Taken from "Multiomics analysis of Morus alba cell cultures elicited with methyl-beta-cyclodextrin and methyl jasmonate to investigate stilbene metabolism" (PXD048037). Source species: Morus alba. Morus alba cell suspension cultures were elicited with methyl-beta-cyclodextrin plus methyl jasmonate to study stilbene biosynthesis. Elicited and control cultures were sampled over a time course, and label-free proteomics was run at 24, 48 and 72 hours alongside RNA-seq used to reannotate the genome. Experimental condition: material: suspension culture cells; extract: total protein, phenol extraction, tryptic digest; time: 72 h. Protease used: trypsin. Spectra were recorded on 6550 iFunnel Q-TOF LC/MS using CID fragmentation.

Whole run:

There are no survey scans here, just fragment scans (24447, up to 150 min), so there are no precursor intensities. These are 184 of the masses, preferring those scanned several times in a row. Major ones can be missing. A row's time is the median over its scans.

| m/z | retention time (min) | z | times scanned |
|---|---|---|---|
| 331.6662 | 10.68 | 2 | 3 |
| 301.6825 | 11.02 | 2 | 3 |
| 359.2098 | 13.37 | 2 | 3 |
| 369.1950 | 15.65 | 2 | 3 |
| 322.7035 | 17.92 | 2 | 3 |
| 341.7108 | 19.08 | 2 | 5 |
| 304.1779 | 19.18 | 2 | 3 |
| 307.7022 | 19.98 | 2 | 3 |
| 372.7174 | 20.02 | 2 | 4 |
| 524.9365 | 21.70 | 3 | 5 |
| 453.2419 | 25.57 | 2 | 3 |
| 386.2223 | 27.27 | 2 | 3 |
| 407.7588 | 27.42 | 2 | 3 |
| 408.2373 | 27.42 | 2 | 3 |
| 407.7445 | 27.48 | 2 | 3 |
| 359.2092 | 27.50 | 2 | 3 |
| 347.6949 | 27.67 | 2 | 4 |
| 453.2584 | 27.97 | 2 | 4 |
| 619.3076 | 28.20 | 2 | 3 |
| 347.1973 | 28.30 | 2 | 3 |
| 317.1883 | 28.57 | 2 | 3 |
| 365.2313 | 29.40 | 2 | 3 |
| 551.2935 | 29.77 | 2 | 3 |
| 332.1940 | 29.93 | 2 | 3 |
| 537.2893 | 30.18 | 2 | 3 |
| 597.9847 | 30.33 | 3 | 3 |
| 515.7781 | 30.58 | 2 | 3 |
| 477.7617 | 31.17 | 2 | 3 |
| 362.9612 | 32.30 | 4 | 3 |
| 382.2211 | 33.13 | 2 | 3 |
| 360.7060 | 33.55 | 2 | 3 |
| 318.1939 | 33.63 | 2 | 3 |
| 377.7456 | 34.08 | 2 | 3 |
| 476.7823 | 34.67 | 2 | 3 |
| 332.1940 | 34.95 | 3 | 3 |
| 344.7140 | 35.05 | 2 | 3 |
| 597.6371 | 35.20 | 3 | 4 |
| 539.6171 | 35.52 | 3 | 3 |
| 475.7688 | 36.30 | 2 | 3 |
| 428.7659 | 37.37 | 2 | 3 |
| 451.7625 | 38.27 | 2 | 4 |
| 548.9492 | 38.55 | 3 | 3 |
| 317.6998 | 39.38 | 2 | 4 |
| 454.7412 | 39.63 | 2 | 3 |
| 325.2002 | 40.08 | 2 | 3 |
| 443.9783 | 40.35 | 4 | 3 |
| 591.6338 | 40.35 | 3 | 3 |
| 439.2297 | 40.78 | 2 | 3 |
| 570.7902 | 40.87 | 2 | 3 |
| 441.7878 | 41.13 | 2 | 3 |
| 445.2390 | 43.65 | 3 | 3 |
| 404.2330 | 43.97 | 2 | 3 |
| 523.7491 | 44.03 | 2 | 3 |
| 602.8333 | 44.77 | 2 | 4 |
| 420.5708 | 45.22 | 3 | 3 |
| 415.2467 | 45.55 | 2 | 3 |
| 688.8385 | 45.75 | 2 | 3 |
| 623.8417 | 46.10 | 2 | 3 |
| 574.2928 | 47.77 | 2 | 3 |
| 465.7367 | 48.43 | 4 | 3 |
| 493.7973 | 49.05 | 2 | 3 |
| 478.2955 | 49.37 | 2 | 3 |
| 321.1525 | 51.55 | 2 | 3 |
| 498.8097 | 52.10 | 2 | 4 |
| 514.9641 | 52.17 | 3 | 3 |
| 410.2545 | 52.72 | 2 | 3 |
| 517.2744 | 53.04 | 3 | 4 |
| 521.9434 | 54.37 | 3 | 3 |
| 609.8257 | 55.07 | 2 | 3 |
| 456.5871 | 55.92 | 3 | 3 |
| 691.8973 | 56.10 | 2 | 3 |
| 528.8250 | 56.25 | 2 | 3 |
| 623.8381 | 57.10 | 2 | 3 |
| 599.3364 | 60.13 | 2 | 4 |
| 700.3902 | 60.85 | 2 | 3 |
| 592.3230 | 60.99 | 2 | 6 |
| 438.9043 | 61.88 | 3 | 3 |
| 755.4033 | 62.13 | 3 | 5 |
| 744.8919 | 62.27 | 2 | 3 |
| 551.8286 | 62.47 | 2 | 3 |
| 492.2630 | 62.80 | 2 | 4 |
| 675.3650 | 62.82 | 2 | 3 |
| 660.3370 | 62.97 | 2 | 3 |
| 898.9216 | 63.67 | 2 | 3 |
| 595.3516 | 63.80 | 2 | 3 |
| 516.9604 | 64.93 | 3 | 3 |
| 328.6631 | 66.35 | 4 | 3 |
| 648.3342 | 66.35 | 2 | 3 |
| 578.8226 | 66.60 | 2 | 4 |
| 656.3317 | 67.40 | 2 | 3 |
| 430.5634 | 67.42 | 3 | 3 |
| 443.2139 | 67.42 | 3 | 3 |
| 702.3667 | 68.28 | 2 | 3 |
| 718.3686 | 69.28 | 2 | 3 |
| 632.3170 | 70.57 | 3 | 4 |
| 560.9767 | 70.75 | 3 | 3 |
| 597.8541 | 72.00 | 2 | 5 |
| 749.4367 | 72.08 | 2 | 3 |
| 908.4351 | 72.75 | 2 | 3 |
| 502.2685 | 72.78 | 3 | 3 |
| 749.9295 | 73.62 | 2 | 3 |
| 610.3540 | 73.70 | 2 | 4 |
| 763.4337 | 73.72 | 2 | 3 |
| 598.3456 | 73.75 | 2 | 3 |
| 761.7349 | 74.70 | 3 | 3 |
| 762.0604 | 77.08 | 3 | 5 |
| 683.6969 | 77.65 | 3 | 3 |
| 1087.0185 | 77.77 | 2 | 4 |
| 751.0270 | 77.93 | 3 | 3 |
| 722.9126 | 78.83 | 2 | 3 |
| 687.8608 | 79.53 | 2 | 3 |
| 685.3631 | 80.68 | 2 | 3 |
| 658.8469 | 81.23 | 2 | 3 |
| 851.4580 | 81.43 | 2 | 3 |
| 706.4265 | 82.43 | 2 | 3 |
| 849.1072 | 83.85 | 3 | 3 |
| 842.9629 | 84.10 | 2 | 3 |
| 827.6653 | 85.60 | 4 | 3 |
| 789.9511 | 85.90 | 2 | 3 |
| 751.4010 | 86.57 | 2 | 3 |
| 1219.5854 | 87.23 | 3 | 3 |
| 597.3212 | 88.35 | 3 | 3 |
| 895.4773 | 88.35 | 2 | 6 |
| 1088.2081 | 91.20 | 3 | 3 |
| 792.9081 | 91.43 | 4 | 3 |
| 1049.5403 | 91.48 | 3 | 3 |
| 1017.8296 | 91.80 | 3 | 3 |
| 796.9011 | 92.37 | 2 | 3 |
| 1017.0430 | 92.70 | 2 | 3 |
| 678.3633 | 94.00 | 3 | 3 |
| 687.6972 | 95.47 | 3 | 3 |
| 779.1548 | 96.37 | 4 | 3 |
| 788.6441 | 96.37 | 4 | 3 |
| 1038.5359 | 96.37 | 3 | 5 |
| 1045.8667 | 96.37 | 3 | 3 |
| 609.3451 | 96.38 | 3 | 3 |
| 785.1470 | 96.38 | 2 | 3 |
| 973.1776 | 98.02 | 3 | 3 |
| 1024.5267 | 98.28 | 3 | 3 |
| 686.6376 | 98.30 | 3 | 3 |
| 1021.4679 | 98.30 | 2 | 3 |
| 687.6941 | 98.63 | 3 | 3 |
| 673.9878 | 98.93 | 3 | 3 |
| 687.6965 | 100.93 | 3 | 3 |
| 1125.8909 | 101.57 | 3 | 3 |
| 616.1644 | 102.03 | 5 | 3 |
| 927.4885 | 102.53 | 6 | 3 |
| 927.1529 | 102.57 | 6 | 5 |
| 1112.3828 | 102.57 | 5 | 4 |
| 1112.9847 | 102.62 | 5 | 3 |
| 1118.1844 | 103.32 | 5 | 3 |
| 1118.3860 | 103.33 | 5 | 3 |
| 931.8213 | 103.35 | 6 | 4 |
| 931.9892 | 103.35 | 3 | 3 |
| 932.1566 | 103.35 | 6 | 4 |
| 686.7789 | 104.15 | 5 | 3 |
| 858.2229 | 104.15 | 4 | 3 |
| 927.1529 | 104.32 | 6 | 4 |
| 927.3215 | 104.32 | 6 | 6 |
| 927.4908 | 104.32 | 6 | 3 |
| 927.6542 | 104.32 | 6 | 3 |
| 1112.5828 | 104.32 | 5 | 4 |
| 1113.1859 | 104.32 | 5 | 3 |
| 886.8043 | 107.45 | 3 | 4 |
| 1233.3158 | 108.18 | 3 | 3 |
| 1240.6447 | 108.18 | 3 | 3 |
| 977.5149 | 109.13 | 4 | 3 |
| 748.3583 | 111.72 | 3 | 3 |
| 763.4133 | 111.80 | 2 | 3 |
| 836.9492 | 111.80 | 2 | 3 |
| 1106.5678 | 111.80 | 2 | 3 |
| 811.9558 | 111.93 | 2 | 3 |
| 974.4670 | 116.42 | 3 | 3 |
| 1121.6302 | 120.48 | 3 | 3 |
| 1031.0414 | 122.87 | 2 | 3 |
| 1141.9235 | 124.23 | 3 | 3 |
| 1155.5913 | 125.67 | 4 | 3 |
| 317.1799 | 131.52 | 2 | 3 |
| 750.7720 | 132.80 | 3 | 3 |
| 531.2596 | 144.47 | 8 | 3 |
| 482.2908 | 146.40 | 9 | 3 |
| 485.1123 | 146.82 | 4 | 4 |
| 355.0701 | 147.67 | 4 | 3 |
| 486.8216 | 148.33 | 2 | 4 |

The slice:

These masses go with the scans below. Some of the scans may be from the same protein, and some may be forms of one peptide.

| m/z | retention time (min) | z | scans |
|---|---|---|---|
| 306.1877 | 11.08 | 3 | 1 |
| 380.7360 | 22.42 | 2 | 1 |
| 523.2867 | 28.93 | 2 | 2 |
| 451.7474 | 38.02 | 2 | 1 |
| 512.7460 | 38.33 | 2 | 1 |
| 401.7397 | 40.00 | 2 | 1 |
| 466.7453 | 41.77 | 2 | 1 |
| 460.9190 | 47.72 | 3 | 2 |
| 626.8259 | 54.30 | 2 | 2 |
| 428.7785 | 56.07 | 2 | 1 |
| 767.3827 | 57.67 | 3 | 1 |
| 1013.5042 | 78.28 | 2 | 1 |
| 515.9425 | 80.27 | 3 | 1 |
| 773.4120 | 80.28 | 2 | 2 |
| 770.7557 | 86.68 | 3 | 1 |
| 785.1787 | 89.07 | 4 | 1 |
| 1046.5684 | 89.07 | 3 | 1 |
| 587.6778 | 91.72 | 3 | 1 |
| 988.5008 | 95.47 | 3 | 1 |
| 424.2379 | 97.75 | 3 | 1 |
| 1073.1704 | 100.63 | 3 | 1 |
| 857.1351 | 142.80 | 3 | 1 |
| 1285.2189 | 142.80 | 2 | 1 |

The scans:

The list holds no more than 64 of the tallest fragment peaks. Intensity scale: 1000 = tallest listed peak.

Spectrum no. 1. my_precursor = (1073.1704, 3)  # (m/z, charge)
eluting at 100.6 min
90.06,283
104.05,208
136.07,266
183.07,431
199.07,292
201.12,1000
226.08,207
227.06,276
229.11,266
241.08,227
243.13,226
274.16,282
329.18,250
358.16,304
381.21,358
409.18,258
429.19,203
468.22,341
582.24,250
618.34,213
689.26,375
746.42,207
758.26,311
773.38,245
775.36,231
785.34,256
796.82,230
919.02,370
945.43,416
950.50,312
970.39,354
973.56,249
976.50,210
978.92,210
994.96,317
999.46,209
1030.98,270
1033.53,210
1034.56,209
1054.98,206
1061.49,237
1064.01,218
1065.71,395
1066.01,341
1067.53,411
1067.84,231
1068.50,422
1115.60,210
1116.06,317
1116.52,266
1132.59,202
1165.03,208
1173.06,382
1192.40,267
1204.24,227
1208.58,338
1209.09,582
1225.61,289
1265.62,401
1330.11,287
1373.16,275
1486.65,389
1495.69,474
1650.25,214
Interpreted peaks: 201.12: a2; 1209.09: y24++ isotope; 945.43: y18++; 1265.62: y12-H2O; 1486.65: y29-NH3++; 1173.06: y23++; 689.26: b6; 970.39: b9-H2O; 1066.01: y21++; 1208.58: y24++; 994.96: y19++; 358.16: b3; 274.16: y5++; 1373.16: y27++; 229.11: b2; 618.34: y6; 1115.60: y11-NH3; 1033.53: y10; 976.50: y9; 104.05: immonium M; 1132.59: y11
Proposed peptide: EVEDSELADVAAVSAGNNYEVGNMIAEALSK with a sodium ion in place of a proton (+21.982 Da) (unlocalised) (confidence 40%)
From: RuBisCO large subunit-binding protein subunit beta (L484_002945, W9QWD3, Morus notabilis), if the peptide is right

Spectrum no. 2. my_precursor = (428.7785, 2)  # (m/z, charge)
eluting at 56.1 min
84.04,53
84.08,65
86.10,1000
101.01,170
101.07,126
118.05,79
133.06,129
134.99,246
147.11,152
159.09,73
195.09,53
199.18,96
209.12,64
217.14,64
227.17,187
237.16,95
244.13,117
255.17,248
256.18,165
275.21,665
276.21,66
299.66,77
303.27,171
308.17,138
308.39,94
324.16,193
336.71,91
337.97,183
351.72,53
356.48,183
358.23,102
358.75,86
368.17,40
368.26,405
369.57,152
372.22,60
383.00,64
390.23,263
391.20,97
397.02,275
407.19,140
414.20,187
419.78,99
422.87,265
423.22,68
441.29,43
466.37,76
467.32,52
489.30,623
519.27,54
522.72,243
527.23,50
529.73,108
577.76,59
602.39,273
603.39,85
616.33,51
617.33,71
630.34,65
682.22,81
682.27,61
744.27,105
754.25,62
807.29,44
Interpreted peaks: 86.10: immonium L/I; 275.21: y2; 489.30: y4; 368.26: b3; 602.39: y5; 390.23: y3; 255.17: b2; 227.17: a2; 147.11: y1; 244.13: DK internal; 358.23: y6++; 419.78: p-H2O++; 237.16: b2-H2O; 84.08: immonium K-NH3; 372.22: y3-H2O; 467.32: b4
Proposed peptide: [+27.9949]-LLLVDKK (confidence 90%)
From: RuBisCO large subunit-binding protein subunit beta (L484_002945, W9QWD3, Morus notabilis)

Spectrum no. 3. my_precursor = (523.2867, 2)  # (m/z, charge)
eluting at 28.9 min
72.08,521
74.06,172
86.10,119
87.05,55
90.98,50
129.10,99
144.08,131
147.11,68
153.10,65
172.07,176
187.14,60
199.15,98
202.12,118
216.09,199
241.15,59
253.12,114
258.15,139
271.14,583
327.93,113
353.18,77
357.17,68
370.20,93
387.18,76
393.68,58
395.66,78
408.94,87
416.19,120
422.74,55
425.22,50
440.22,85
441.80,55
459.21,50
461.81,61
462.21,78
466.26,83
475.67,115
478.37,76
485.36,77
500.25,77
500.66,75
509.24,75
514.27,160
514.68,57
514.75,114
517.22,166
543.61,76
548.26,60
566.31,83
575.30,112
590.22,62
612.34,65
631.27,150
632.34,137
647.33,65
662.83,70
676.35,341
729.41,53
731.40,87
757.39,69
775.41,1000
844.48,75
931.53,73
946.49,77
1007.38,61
Interpreted peaks: 775.41: y7; 271.14: b3; 72.08: immonium V; 676.35: y6; 172.07: b2; 74.06: immonium T; 514.27: p-H2O++; 144.08: a2; 86.10: immonium L/I; 575.30: y5; 129.10: y1-H2O; 370.20: b4; 466.26: y9++; 353.18: b4-NH3; 931.53: y9; 147.11: y1
Proposed peptide: NGVVTLEEGK (confidence 90%)
From: a variant or close relative of RuBisCO large subunit-binding protein subunit beta (L484_002945, W9QWD3, Morus notabilis)

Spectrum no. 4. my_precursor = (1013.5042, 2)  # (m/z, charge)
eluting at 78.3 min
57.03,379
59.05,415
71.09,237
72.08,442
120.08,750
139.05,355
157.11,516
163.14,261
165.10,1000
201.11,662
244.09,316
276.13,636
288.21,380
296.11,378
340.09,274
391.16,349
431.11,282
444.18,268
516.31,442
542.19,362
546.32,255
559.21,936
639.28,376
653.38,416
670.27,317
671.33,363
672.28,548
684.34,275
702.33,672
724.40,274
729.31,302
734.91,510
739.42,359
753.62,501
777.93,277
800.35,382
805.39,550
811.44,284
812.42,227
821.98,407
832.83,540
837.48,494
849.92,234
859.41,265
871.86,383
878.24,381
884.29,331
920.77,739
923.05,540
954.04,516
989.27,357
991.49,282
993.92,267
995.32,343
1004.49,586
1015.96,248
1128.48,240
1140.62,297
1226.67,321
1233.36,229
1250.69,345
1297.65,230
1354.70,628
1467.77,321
Interpreted peaks: 559.21: b5; 120.08: immonium F; 1354.70: y13; 1004.49: p-H2O++; 672.28: b6; 157.11: y1-H2O; 516.31: y4; 653.38: y5; 800.35: b8; 542.19: b5-NH3; 391.16: FQD internal; 1467.77: y14; 729.31: b7; 811.44: y7; 724.40: y6; 444.18: b4
Proposed peptide: [-17.0265]-QGFQDLGASSLQSAHDLLR (confidence 99%)
From: Inosine-5'-monophosphate dehydrogenase (L484_019247, W9RD41, Morus notabilis)

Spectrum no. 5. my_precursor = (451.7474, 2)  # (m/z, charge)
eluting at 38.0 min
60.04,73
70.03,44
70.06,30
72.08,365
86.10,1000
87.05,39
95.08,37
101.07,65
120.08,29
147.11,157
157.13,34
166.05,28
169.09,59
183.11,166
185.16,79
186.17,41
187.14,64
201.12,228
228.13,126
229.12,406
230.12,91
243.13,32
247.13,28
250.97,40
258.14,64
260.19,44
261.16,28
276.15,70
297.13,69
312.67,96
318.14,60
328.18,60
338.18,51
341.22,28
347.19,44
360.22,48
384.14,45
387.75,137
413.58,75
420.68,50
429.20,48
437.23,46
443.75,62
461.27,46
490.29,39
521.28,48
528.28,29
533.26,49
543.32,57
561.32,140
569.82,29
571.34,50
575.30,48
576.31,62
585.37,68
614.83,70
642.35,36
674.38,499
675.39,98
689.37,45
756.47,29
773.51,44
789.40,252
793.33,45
Interpreted peaks: 86.10: immonium L/I; 674.38: y6; 229.12: b2; 72.08: immonium V; 789.40: y7; 201.12: a2; 276.15: y2; 258.14: y2-H2O; 328.18: b3; 575.30: y5; 347.19: y3
Proposed peptide: LDVDLAEK (confidence 95%)
From: phosphoribosylformylglycinamidine cyclo-ligase (L484_004901, W9R3S0, Morus notabilis)

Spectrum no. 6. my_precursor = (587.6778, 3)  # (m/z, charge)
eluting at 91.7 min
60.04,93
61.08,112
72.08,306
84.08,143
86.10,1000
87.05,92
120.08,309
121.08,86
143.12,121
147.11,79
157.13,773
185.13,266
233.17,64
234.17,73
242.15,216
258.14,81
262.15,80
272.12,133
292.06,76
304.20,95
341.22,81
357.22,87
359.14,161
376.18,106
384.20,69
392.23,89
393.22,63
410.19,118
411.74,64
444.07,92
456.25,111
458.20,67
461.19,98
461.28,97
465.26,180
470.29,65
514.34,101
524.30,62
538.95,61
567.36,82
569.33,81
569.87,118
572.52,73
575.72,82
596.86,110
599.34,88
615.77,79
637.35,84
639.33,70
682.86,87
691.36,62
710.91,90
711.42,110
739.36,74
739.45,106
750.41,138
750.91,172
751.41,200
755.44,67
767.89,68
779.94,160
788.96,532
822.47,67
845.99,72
Interpreted peaks: 86.10: immonium L/I; 157.13: a2; 788.96: y16++; 72.08: immonium V; 185.13: b2; 242.15: b3; 779.94: y16-H2O++; 456.25: b5; 596.86: y12++; 461.28: y9++; 710.91: y14++; 569.33: b6; 341.22: b4; 822.47: b9-H2O; 411.74: y8++
Proposed peptide: ALGVDILTGVGTILGPHK (confidence 90%)
From: dihydrolipoyl dehydrogenase (L484_007729, W9QVW5, Morus notabilis)

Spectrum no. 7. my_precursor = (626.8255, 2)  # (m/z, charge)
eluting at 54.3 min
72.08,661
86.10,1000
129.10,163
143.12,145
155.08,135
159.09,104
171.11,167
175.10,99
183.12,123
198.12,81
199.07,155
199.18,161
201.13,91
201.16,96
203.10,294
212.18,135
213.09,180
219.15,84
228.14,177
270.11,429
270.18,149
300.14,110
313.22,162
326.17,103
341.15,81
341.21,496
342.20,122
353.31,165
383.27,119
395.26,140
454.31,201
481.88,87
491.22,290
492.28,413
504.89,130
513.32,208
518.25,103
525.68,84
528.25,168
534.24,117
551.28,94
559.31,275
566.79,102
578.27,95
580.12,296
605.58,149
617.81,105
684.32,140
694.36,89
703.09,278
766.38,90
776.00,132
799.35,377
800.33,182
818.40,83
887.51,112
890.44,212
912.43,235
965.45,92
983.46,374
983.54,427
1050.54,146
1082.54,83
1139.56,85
Interpreted peaks: 86.10: immonium L/I; 72.08: immonium V; 341.21: b4; 799.35: y7; 983.46: y9; 912.43: y8; 454.31: b5; 228.14: GVA internal; 171.11: b2; 129.10: y1-H2O; 313.22: a4; 270.18: b3; 143.12: a2; 684.32: y6; 617.81: p-H2O++; 965.45: y9-H2O; 1139.56: y11; 1082.54: y10
Proposed peptide: IGVAIDFSESSK (confidence 99%)
From: UspA domain-containing protein (L484_023651, W9RS34, Morus notabilis)

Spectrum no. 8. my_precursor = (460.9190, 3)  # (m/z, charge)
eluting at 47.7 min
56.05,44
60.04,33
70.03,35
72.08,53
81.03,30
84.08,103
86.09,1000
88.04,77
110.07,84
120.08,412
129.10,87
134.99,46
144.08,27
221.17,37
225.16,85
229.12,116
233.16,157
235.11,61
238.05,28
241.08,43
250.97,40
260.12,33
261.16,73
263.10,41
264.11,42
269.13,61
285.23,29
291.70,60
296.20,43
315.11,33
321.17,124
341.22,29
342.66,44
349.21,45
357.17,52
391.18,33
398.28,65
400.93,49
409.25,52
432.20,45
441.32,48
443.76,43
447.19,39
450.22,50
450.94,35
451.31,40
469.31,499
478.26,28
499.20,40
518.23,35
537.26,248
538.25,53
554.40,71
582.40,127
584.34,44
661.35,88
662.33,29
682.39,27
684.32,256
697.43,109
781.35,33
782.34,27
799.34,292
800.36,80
Relative to scan 7, the neutral mass is about 128.10 Da heavier. Shared peaks include scan 7's y6 and y7. Shifted by that mass: scan 7's b3 to 398.28 (b4 here), b4 to 469.31 (b5 here), b5 to 582.40 (b6 here).
Interpreted peaks: 86.09: immonium L/I; 469.31: b5; 120.08: immonium F; 799.34: y7; 684.32: y6; 537.26: y5; 582.40: b6; 321.17: y3; 697.43: b7; 129.10: y1-H2O; 225.16: b2-NH3; 398.28: b4; 235.11: FS internal; 269.13: y5++; 291.70: b6++; 72.08: immonium V; 450.22: y4; 441.32: a5; 432.20: y4-H2O; 349.21: b7++; 342.66: y6++; 451.31: b5-H2O; 260.12: y5-H2O++; 781.35: y7-H2O; 391.18: y7-H2O++; 341.22: IGVA internal
Proposed peptide: KIGVAIDFSESSK (confidence 99%)
From: UspA domain-containing protein (L484_023651, W9RS34, Morus notabilis)

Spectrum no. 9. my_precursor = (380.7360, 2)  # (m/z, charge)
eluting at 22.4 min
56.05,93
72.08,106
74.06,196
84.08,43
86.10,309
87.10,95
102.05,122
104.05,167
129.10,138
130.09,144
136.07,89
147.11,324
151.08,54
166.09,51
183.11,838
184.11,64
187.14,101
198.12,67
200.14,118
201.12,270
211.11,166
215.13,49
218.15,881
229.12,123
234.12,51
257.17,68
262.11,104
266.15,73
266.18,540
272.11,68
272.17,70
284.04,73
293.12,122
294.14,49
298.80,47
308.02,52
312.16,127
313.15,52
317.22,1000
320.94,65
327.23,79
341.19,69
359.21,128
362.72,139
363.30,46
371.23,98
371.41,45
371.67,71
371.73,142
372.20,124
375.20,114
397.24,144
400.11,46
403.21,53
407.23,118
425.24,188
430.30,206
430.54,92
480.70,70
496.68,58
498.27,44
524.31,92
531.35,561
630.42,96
Interpreted peaks: 317.22: y3; 218.15: y2; 531.35: y5; 266.18: y5++; 147.11: y1; 86.10: immonium L/I; 201.12: a2; 430.30: y4; 74.06: immonium T; 425.24: b4-H2O; 211.11: b2-H2O; 130.09: y1-NH3; 129.10: y1-H2O; 312.16: b3-H2O; 229.12: b2; 200.14: y2-H2O; 72.08: immonium V; 371.23: p-H2O++; 630.42: y6; 524.31: b5-H2O; 257.17: y5-H2O++
Proposed peptide: EVTIVAK picked at isotope +1 (confidence 99%)
From: UspA domain-containing protein (L484_023651, W9RS34, Morus notabilis)

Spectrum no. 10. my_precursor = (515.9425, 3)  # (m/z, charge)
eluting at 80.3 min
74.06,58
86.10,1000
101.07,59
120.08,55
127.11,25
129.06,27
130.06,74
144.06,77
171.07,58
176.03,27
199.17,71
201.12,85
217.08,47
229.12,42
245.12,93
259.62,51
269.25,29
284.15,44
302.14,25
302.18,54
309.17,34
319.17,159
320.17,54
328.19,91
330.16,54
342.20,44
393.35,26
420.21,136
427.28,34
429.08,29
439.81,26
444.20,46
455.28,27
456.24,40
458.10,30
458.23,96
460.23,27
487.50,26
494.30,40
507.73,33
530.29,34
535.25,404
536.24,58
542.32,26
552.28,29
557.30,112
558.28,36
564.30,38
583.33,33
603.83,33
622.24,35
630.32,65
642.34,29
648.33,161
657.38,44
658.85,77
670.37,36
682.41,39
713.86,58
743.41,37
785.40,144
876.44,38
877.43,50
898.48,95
Interpreted peaks: 86.10: immonium L/I; 535.25: y5; 648.33: y6; 319.17: y3; 785.40: b7; 420.21: y4; 557.30: b5; 458.23: b4; 898.48: b8; 328.19: VLD internal; 201.12: DI-CO internal; 630.32: y6-H2O; 74.06: a1; 330.16: b3; 217.08: b2; 342.20: LDL internal; 229.12: DI internal; 456.24: DIQV internal; 876.44: y8; 743.41: y7-H2O; 670.37: b6; 302.14: y3-NH3
Proposed peptide: TDIQVLDLLDTGSR (confidence 99%)
From: UspA domain-containing protein (L484_023651, W9RS34, Morus notabilis)

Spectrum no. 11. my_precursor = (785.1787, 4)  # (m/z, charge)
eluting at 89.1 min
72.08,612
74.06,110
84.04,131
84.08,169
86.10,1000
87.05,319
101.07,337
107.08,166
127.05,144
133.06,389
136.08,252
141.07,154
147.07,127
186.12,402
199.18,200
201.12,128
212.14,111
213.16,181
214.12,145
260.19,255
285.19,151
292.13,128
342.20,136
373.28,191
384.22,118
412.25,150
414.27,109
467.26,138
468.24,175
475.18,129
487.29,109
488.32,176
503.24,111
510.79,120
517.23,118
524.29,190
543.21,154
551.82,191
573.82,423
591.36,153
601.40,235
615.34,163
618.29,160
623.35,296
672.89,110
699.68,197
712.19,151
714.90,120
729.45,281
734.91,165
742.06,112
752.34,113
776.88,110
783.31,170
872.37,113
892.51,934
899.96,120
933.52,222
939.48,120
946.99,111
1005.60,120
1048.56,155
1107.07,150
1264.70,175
Interpreted peaks: 86.10: immonium L/I; 892.51: y7; 72.08: immonium V; 573.82: b11++; 87.05: immonium N; 623.35: b12++; 729.45: y6; 260.19: y2; 136.08: immonium Y; 601.40: y5; 933.52: b9; 373.28: y3; 213.16: LV internal; 488.32: y4; 591.36: b5; 467.26: b9++; 84.04: immonium Q-NH3; 201.12: SI internal; 292.13: YQ internal; 1005.60: y8; 384.22: GINV internal; 946.99: y17++; 672.89: b13++; 74.06: y1++
Proposed peptide: LQHLVGDGINVVVIDSSQGNSIYQIDLIK (confidence 90%)
From: Inosine-5'-monophosphate dehydrogenase (L484_019247, W9RD41, Morus notabilis)

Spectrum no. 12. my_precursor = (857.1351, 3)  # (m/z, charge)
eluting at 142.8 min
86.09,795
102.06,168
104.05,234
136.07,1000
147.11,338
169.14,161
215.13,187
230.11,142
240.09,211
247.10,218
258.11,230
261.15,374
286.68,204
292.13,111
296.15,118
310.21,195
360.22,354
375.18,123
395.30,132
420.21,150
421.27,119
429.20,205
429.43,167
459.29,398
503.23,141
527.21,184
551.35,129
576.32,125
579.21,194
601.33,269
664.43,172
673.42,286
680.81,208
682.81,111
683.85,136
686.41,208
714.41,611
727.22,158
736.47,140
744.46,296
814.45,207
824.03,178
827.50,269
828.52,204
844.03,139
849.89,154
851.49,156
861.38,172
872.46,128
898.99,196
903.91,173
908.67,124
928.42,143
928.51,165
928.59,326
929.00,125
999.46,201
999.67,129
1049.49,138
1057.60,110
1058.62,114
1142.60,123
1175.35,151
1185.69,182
Interpreted peaks: 136.07: immonium Y; 86.09: immonium L/I; 714.41: b7; 459.29: y4; 261.15: y2; 360.22: y3; 147.11: y1; 928.59: y9; 744.46: y7; 673.42: y6; 601.33: b6; 827.50: b8; 258.11: EQ internal; 814.45: y22+++; 310.21: PVL internal; 1185.69: y11; 928.51: y17++; 1142.60: b11; 292.13: b3
Proposed peptide: GAYPVLIIAEDIEQEALATLVVNK (confidence 90%)
From: a variant or close relative of RuBisCO large subunit-binding protein subunit beta (L484_002945, W9QWD3, Morus notabilis)

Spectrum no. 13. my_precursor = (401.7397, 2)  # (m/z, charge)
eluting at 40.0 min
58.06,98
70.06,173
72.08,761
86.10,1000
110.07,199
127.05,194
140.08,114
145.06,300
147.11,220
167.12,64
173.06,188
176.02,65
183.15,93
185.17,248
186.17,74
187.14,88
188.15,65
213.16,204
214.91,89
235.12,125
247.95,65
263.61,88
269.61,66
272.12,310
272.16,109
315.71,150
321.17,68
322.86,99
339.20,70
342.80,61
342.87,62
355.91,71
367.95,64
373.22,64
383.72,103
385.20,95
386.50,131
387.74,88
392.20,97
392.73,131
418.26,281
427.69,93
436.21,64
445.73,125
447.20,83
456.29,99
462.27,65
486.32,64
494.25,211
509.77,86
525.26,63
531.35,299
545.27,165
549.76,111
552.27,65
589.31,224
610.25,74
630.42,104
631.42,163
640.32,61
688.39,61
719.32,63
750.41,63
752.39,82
Interpreted peaks: 86.10: immonium L/I; 72.08: immonium V; 272.12: b3; 531.35: y5; 418.26: y4; 147.11: y1; 213.16: VL internal; 173.06: b2; 315.71: y6++; 392.73: p-H2O++; 272.16: LSA internal; 630.42: y6; 385.20: b4; 373.22: y7++; 525.26: b6-H2O
Proposed peptide: GDVLSAIK (confidence 95%)
From: Dihydrolipoamide acetyltransferase component of pyruvate dehydrogenase complex (L484_016821, W9SF29, Morus notabilis)

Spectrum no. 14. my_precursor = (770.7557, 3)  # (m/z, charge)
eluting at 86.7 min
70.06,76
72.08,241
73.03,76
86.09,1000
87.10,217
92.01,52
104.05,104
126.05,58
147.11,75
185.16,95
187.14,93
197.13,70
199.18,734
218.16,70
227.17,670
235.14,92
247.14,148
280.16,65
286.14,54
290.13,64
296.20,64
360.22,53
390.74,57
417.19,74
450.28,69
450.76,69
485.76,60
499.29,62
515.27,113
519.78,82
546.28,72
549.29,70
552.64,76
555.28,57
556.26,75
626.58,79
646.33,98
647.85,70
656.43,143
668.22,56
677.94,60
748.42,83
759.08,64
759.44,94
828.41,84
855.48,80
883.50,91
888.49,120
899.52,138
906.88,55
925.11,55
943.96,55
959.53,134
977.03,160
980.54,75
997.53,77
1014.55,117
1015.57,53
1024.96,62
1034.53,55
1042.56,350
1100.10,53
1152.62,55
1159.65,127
Interpreted peaks: 86.09: immonium L/I; 199.18: a2; 227.17: b2; 1042.56: y20++; 72.08: immonium V; 977.03: y19++; 656.43: y6; 959.53: y9; 1159.65: y11; 888.49: y8; 759.44: y7; 519.78: b10++; 855.48: y16++; 70.06: immonium P; 197.13: PV internal
Proposed peptide: LIMGSVSNHVISLAECPVTIVK (confidence 90%)
From: UspA domain-containing protein (L484_023651, W9RS34, Morus notabilis)

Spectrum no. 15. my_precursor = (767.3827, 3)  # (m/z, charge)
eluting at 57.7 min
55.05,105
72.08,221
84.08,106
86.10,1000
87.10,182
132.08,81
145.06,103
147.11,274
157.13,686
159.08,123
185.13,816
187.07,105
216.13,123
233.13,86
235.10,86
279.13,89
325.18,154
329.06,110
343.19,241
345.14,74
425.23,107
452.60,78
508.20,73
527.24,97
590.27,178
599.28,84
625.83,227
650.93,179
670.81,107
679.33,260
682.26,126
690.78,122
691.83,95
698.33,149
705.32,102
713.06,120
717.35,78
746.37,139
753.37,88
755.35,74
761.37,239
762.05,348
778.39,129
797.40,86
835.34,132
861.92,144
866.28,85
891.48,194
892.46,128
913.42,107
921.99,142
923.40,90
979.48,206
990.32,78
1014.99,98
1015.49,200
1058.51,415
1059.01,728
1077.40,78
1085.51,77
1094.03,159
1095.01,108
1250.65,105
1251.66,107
Interpreted peaks: 86.10: immonium L/I; 185.13: b2; 1059.01: y20++ isotope; 157.13: a2; 1058.51: y20++; 679.33: y7; 343.19: b4; 761.37: p-H2O+++; 625.83: y12++; 72.08: immonium V; 979.48: y18++; 1015.49: y19++ isotope; 891.48: y9; 1094.03: y21++; 325.18: b4-H2O; 861.92: b16++; 835.34: b8; 778.39: y8; 159.08: AS internal; 1251.66: y12 isotope; 187.07: AD internal; 1250.65: y12; 145.06: SG internal; 705.32: b13++; 1014.99: y19++; 753.37: b14-NH3++; 1085.51: y21-NH3++; 345.14: ASAD internal
Proposed peptide: IASADDFDSKPYVLVTESGSAK (confidence 90%)
From: Inosine-5'-monophosphate dehydrogenase (L484_019247, W9RD41, Morus notabilis)

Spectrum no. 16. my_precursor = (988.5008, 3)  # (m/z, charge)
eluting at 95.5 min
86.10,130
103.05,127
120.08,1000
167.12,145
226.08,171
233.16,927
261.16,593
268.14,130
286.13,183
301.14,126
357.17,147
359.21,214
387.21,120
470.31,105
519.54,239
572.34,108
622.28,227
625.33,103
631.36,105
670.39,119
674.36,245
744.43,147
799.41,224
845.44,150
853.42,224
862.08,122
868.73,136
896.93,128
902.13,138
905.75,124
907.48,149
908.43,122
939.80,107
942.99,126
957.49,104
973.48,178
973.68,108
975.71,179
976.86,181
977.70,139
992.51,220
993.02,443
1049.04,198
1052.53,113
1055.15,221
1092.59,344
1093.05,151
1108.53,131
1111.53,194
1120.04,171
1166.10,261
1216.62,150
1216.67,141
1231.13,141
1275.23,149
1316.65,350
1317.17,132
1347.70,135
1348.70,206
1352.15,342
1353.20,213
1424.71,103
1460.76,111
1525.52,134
Interpreted peaks: 120.08: immonium F; 233.16: a2; 261.16: b2; 1316.65: y24++; 1092.59: y20++; 1352.15: y25++; 1166.10: y21++; 674.36: y12++; 799.41: y14++; 992.51: y18++; 1348.70: y12 isotope; 1049.04: y19++; 1216.62: b22++; 744.43: y7; 1347.70: y12; 86.10: immonium L/I; 631.36: y6
Proposed peptide: FLAGDEFSLADLSHLPNTQYLVTAANR (confidence 90%)
From: glutathione transferase (L484_011651, W9RF77, Morus notabilis)

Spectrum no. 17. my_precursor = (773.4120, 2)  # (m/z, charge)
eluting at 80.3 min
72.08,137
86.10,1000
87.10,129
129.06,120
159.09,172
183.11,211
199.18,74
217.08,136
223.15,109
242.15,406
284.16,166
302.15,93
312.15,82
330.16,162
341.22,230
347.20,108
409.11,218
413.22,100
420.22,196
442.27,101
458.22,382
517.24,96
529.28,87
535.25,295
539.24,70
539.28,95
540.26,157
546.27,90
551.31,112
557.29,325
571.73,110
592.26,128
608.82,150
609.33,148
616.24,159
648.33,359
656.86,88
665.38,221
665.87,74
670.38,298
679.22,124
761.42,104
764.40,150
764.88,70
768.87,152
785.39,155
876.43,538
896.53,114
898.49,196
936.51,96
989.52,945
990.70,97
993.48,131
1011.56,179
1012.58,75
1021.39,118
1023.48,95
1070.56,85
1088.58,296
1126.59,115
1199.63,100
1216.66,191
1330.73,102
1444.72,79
Same neutral mass as scan 10, at another charge and at about the same time. Recurring here: that scan's b5, b6, b7, b8, y4, y5, y6 and y8.
Interpreted peaks: 86.10: immonium L/I; 989.52: y9; 876.43: y8; 242.15: IQ internal; 458.22: b4; 648.33: y6; 557.29: b5; 670.38: b6; 1088.58: y10; 535.25: y5; 341.22: IQV internal; 665.38: y12++; 420.22: y4; 898.49: b8; 1216.66: y11; 1011.56: b9; 330.16: b3; 540.26: b5-NH3; 785.39: b7; 764.40: p-H2O++; 72.08: immonium V; 217.08: b2; 1126.59: b10; 761.42: y7; 1199.63: y11-NH3; 517.24: y5-H2O; 539.28: b5-H2O; 302.15: y3-NH3; 656.86: y12-NH3++; 1070.56: y10-H2O; 764.88: p-NH3++
Proposed peptide: TDIQVLDLLDTGSR (confidence 99%)
From: UspA domain-containing protein (L484_023651, W9RS34, Morus notabilis)

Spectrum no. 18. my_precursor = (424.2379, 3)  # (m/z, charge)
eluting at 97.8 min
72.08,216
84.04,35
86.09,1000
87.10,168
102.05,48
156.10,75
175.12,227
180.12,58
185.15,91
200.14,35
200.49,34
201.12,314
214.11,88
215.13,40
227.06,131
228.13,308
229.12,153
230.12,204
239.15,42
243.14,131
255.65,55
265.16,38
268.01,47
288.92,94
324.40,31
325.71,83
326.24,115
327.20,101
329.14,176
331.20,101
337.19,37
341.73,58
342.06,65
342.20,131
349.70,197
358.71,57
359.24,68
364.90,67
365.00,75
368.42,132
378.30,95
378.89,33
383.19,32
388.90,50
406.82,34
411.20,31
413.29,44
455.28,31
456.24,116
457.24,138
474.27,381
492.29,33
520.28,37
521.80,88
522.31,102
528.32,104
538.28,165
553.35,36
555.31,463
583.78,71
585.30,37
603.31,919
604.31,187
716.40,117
Interpreted peaks: 86.09: immonium L/I; 603.31: y5; 555.31: b5; 474.27: y4; 201.12: a2; 228.13: IN internal; 175.12: y1; 72.08: immonium V; 349.70: y6-H2O++; 87.10: immonium L/I isotope; 538.28: b5-NH3; 229.12: b2; 457.24: y4-NH3; 716.40: y6; 456.24: b4; 327.20: INV internal; 521.80: y9++; 359.24: y3; 180.12: y3++; 358.71: y6++; 585.30: y5-H2O; 84.04: immonium E-H2O; 200.14: IN-CO internal
Proposed peptide: DLINVLEDAIR (confidence 99%)
From: RuBisCO large subunit-binding protein subunit beta (L484_002945, W9QWD3, Morus notabilis)

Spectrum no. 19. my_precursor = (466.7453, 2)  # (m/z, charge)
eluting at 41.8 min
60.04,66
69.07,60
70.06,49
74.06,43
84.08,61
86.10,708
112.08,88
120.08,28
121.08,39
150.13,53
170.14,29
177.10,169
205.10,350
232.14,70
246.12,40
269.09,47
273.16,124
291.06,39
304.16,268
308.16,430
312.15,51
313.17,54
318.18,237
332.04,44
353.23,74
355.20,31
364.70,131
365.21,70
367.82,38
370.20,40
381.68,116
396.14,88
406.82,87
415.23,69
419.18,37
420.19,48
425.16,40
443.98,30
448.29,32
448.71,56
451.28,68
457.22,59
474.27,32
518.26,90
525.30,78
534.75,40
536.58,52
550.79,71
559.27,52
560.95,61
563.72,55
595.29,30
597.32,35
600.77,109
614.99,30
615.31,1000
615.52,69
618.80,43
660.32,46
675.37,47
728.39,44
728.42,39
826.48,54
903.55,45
Interpreted peaks: 615.31: y5; 86.10: immonium L/I; 308.16: y5++; 205.10: b2; 304.16: y2; 318.18: b3; 177.10: a2; 364.70: y6++; 518.26: y4; 415.23: b4; 70.06: immonium P; 728.39: y6; 419.18: y3; 120.08: immonium F
Proposed peptide: GFIPVDER (confidence 99%)
From: dihydrolipoyl dehydrogenase (L484_007729, W9QVW5, Morus notabilis)

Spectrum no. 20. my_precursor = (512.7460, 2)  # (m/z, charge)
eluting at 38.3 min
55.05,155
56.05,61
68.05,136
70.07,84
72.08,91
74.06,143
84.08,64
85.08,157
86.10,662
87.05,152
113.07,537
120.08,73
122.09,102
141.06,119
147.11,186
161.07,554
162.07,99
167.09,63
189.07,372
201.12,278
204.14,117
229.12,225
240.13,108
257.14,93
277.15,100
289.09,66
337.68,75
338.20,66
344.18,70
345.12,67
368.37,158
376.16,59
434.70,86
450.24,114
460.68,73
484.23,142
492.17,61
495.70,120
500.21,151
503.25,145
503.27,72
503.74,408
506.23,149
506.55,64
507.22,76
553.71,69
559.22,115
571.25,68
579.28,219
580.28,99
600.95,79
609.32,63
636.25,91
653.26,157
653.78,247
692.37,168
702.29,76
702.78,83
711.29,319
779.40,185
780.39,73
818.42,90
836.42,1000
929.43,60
Interpreted peaks: 836.42: y8; 86.10: immonium L/I; 161.07: a2; 503.74: p-H2O++; 189.07: b2; 201.12: SL internal; 579.28: y5; 147.11: y1; 779.40: y7; 692.37: y6; 74.06: immonium T; 484.23: y9++; 450.24: y4; 818.42: y8-H2O; 337.68: y6-H2O++
Proposed peptide: GMGSLEAMTK (confidence 99%)
From: Inosine-5'-monophosphate dehydrogenase (L484_019247, W9RD41, Morus notabilis)

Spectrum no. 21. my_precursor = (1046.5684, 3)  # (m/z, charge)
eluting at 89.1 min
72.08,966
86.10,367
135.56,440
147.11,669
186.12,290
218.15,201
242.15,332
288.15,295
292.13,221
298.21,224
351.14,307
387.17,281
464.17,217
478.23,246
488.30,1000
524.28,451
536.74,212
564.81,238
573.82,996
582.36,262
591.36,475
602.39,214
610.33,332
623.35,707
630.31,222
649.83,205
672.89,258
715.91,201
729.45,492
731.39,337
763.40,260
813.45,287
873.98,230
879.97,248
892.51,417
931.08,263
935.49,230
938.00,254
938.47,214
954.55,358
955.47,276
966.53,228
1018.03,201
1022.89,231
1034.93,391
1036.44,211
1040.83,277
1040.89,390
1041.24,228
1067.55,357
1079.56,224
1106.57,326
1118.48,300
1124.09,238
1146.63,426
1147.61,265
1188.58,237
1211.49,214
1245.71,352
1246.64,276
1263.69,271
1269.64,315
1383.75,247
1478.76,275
Same neutral mass as scan 11, in a different charge state and at about the same time. The peaks in common include that scan's b5, b11++, b12++, b13++, y6 and y7.
Interpreted peaks: 488.30: y4; 573.82: b11++; 72.08: immonium V; 623.35: b12++; 147.11: y1; 729.45: y6; 591.36: b5; 524.28: b10++; 1146.63: b11; 892.51: y7; 1040.89: p-NH3+++; 86.10: immonium L/I; 1245.71: b12; 731.39: y13-NH3++; 242.15: b2; 387.17: SQGN internal; 1478.76: y13; 1263.69: y11; 763.40: b7; 672.89: b13++; 938.00: b18++; 478.23: NSIY internal; 564.81: b11-H2O++; 873.98: b17++; 966.53: b19++; 298.21: VVV internal; 938.47: y17-NH3++
Proposed peptide: LQHLVGDGINVVVIDSSQGNSIYQIDLIK (confidence 99%)
From: Inosine-5'-monophosphate dehydrogenase (L484_019247, W9RD41, Morus notabilis)

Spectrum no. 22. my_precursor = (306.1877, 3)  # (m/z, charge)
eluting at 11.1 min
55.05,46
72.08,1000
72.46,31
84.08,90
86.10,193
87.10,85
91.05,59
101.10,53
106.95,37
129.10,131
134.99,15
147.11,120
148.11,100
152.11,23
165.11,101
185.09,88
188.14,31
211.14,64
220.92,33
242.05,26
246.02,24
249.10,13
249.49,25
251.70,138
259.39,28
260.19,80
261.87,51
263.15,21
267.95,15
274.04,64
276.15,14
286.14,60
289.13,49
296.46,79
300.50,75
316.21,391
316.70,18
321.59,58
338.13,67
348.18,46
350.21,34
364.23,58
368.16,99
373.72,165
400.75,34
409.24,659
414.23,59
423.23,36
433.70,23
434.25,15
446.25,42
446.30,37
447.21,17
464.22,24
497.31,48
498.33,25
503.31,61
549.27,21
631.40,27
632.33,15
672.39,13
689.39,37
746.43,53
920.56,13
Interpreted peaks: 72.08: immonium V; 409.24: y8++; 316.21: y6++; 86.10: immonium L/I; 373.72: y7++; 147.11: y1; 84.08: immonium K-NH3; 260.19: y2; 211.14: y6+++; 503.31: y5; 286.14: b3; 414.23: b4; 746.43: y7; 446.30: y4; 631.40: y6
Proposed peptide: VADKGSVLK (confidence 99%)
From: Inosine-5'-monophosphate dehydrogenase (L484_019247, W9RD41, Morus notabilis)

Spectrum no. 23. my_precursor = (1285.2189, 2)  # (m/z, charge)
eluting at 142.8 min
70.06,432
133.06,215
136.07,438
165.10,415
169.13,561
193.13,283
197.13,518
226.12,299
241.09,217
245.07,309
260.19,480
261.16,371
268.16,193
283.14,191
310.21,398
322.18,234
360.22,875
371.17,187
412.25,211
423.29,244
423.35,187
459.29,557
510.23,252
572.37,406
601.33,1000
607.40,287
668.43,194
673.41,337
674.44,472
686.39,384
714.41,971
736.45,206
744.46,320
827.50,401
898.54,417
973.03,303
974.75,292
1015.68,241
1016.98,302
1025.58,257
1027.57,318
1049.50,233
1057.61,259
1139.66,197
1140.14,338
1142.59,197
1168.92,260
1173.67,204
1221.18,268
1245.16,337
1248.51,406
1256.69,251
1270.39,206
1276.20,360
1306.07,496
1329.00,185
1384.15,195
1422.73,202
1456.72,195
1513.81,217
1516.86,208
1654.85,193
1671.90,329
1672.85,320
Same neutral mass as scan 12, in a different charge state and at about the same time. The peaks in common include scan 12's b6, b7, b8, y2, y3, y4, y6 and y7.
Interpreted peaks: 601.33: b6; 714.41: b7; 360.22: y3; 459.29: y4; 136.07: immonium Y; 70.06: immonium P; 898.54: b9; 572.37: y5; 827.50: b8; 310.21: PVL internal; 261.16: y2; 1276.20: p-H2O++; 673.41: y6; 1671.90: y15; 744.46: y7; 1027.57: b10; 245.07: ED internal; 1221.18: y22++; 1057.61: y10; 1256.69: y23++; 423.29: PVLI internal; 1139.66: y21++; 1654.85: y15-NH3; 371.17: b4-H2O
Proposed peptide: GAYPVLIIAEDIEQEALATLVVNK (confidence 99%)
From: a variant or close relative of RuBisCO large subunit-binding protein subunit beta (L484_002945, W9QWD3, Morus notabilis)

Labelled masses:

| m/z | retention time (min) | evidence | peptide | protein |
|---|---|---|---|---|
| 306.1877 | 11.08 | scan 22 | VADKGSVLK | Inosine-5'-monophosphate dehydrogenase (W9RD41) |
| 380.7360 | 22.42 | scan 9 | EVTIVAK picked at isotope +1 | UspA domain-containing protein (W9RS34) |
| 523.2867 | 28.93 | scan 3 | NGVVTLEEGK | a variant or close relative of RuBisCO large subunit-binding protein subunit beta (W9QWD3) |
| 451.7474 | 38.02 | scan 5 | LDVDLAEK | phosphoribosylformylglycinamidine cyclo-ligase (W9R3S0) |
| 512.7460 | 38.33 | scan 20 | GMGSLEAMTK | Inosine-5'-monophosphate dehydrogenase (W9RD41) |
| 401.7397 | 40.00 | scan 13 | GDVLSAIK | Dihydrolipoamide acetyltransferase component of pyruvate dehydrogenase complex (W9SF29) |
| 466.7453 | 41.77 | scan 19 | GFIPVDER | dihydrolipoyl dehydrogenase (W9QVW5) |
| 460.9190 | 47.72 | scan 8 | KIGVAIDFSESSK | UspA domain-containing protein (W9RS34) |
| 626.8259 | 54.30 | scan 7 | IGVAIDFSESSK | UspA domain-containing protein (W9RS34) |
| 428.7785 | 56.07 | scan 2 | [+27.9949]-LLLVDKK | RuBisCO large subunit-binding protein subunit beta (W9QWD3) |
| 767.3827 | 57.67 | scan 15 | IASADDFDSKPYVLVTESGSAK | Inosine-5'-monophosphate dehydrogenase (W9RD41) |
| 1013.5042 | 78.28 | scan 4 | [-17.0265]-QGFQDLGASSLQSAHDLLR | Inosine-5'-monophosphate dehydrogenase (W9RD41) |
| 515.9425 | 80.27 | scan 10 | TDIQVLDLLDTGSR | UspA domain-containing protein (W9RS34) |
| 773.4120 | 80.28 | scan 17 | TDIQVLDLLDTGSR | UspA domain-containing protein (W9RS34) |
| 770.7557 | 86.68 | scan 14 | LIMGSVSNHVISLAECPVTIVK | UspA domain-containing protein (W9RS34) |
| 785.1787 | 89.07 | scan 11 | LQHLVGDGINVVVIDSSQGNSIYQIDLIK | Inosine-5'-monophosphate dehydrogenase (W9RD41) |
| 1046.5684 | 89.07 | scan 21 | LQHLVGDGINVVVIDSSQGNSIYQIDLIK | Inosine-5'-monophosphate dehydrogenase (W9RD41) |
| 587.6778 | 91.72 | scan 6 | ALGVDILTGVGTILGPHK | dihydrolipoyl dehydrogenase (W9QVW5) |
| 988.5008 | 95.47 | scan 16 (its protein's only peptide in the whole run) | FLAGDEFSLADLSHLPNTQYLVTAANR | glutathione transferase (W9RF77) (rests on one peptide) |
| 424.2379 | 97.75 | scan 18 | DLINVLEDAIR | RuBisCO large subunit-binding protein subunit beta (W9QWD3) |
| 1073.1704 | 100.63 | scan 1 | EVEDSELADVAAVSAGNNYEVGNMIAEALSK with a sodium ion in place of a proton (+21.982 Da); the site is not settled (only a guess) | RuBisCO large subunit-binding protein subunit beta (W9QWD3), if the peptide is right |
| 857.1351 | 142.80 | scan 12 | GAYPVLIIAEDIEQEALATLVVNK | a variant or close relative of RuBisCO large subunit-binding protein subunit beta (W9QWD3) |
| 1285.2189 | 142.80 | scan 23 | GAYPVLIIAEDIEQEALATLVVNK | a variant or close relative of RuBisCO large subunit-binding protein subunit beta (W9QWD3) |

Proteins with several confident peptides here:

- Scans 2, 3, 12, 18 and 23: 4 peptides of RuBisCO large subunit-binding protein subunit beta (L484_002945, W9QWD3, Morus notabilis) or of its close relatives. Scan 1 may belong here too.
- Scans 4, 11, 15, 20, 21 and 22: 5 peptides of Inosine-5'-monophosphate dehydrogenase (L484_019247, W9RD41, Morus notabilis). These scans cover residues 120-141, 248-276, 401-410, 433-441 and 452-470 of its 500 residues.
- Scans 6 and 19: 2 peptides of dihydrolipoyl dehydrogenase (L484_007729, W9QVW5, Morus notabilis). These scans cover residues 186-203 and 374-381 of its 566 residues.
- Scans 7, 8, 9, 10, 14 and 17: 5 peptides of UspA domain-containing protein (L484_023651, W9RS34, Morus notabilis). These scans cover residues 6-18, 79-92, 95-101 and 136-157 of its 164 residues.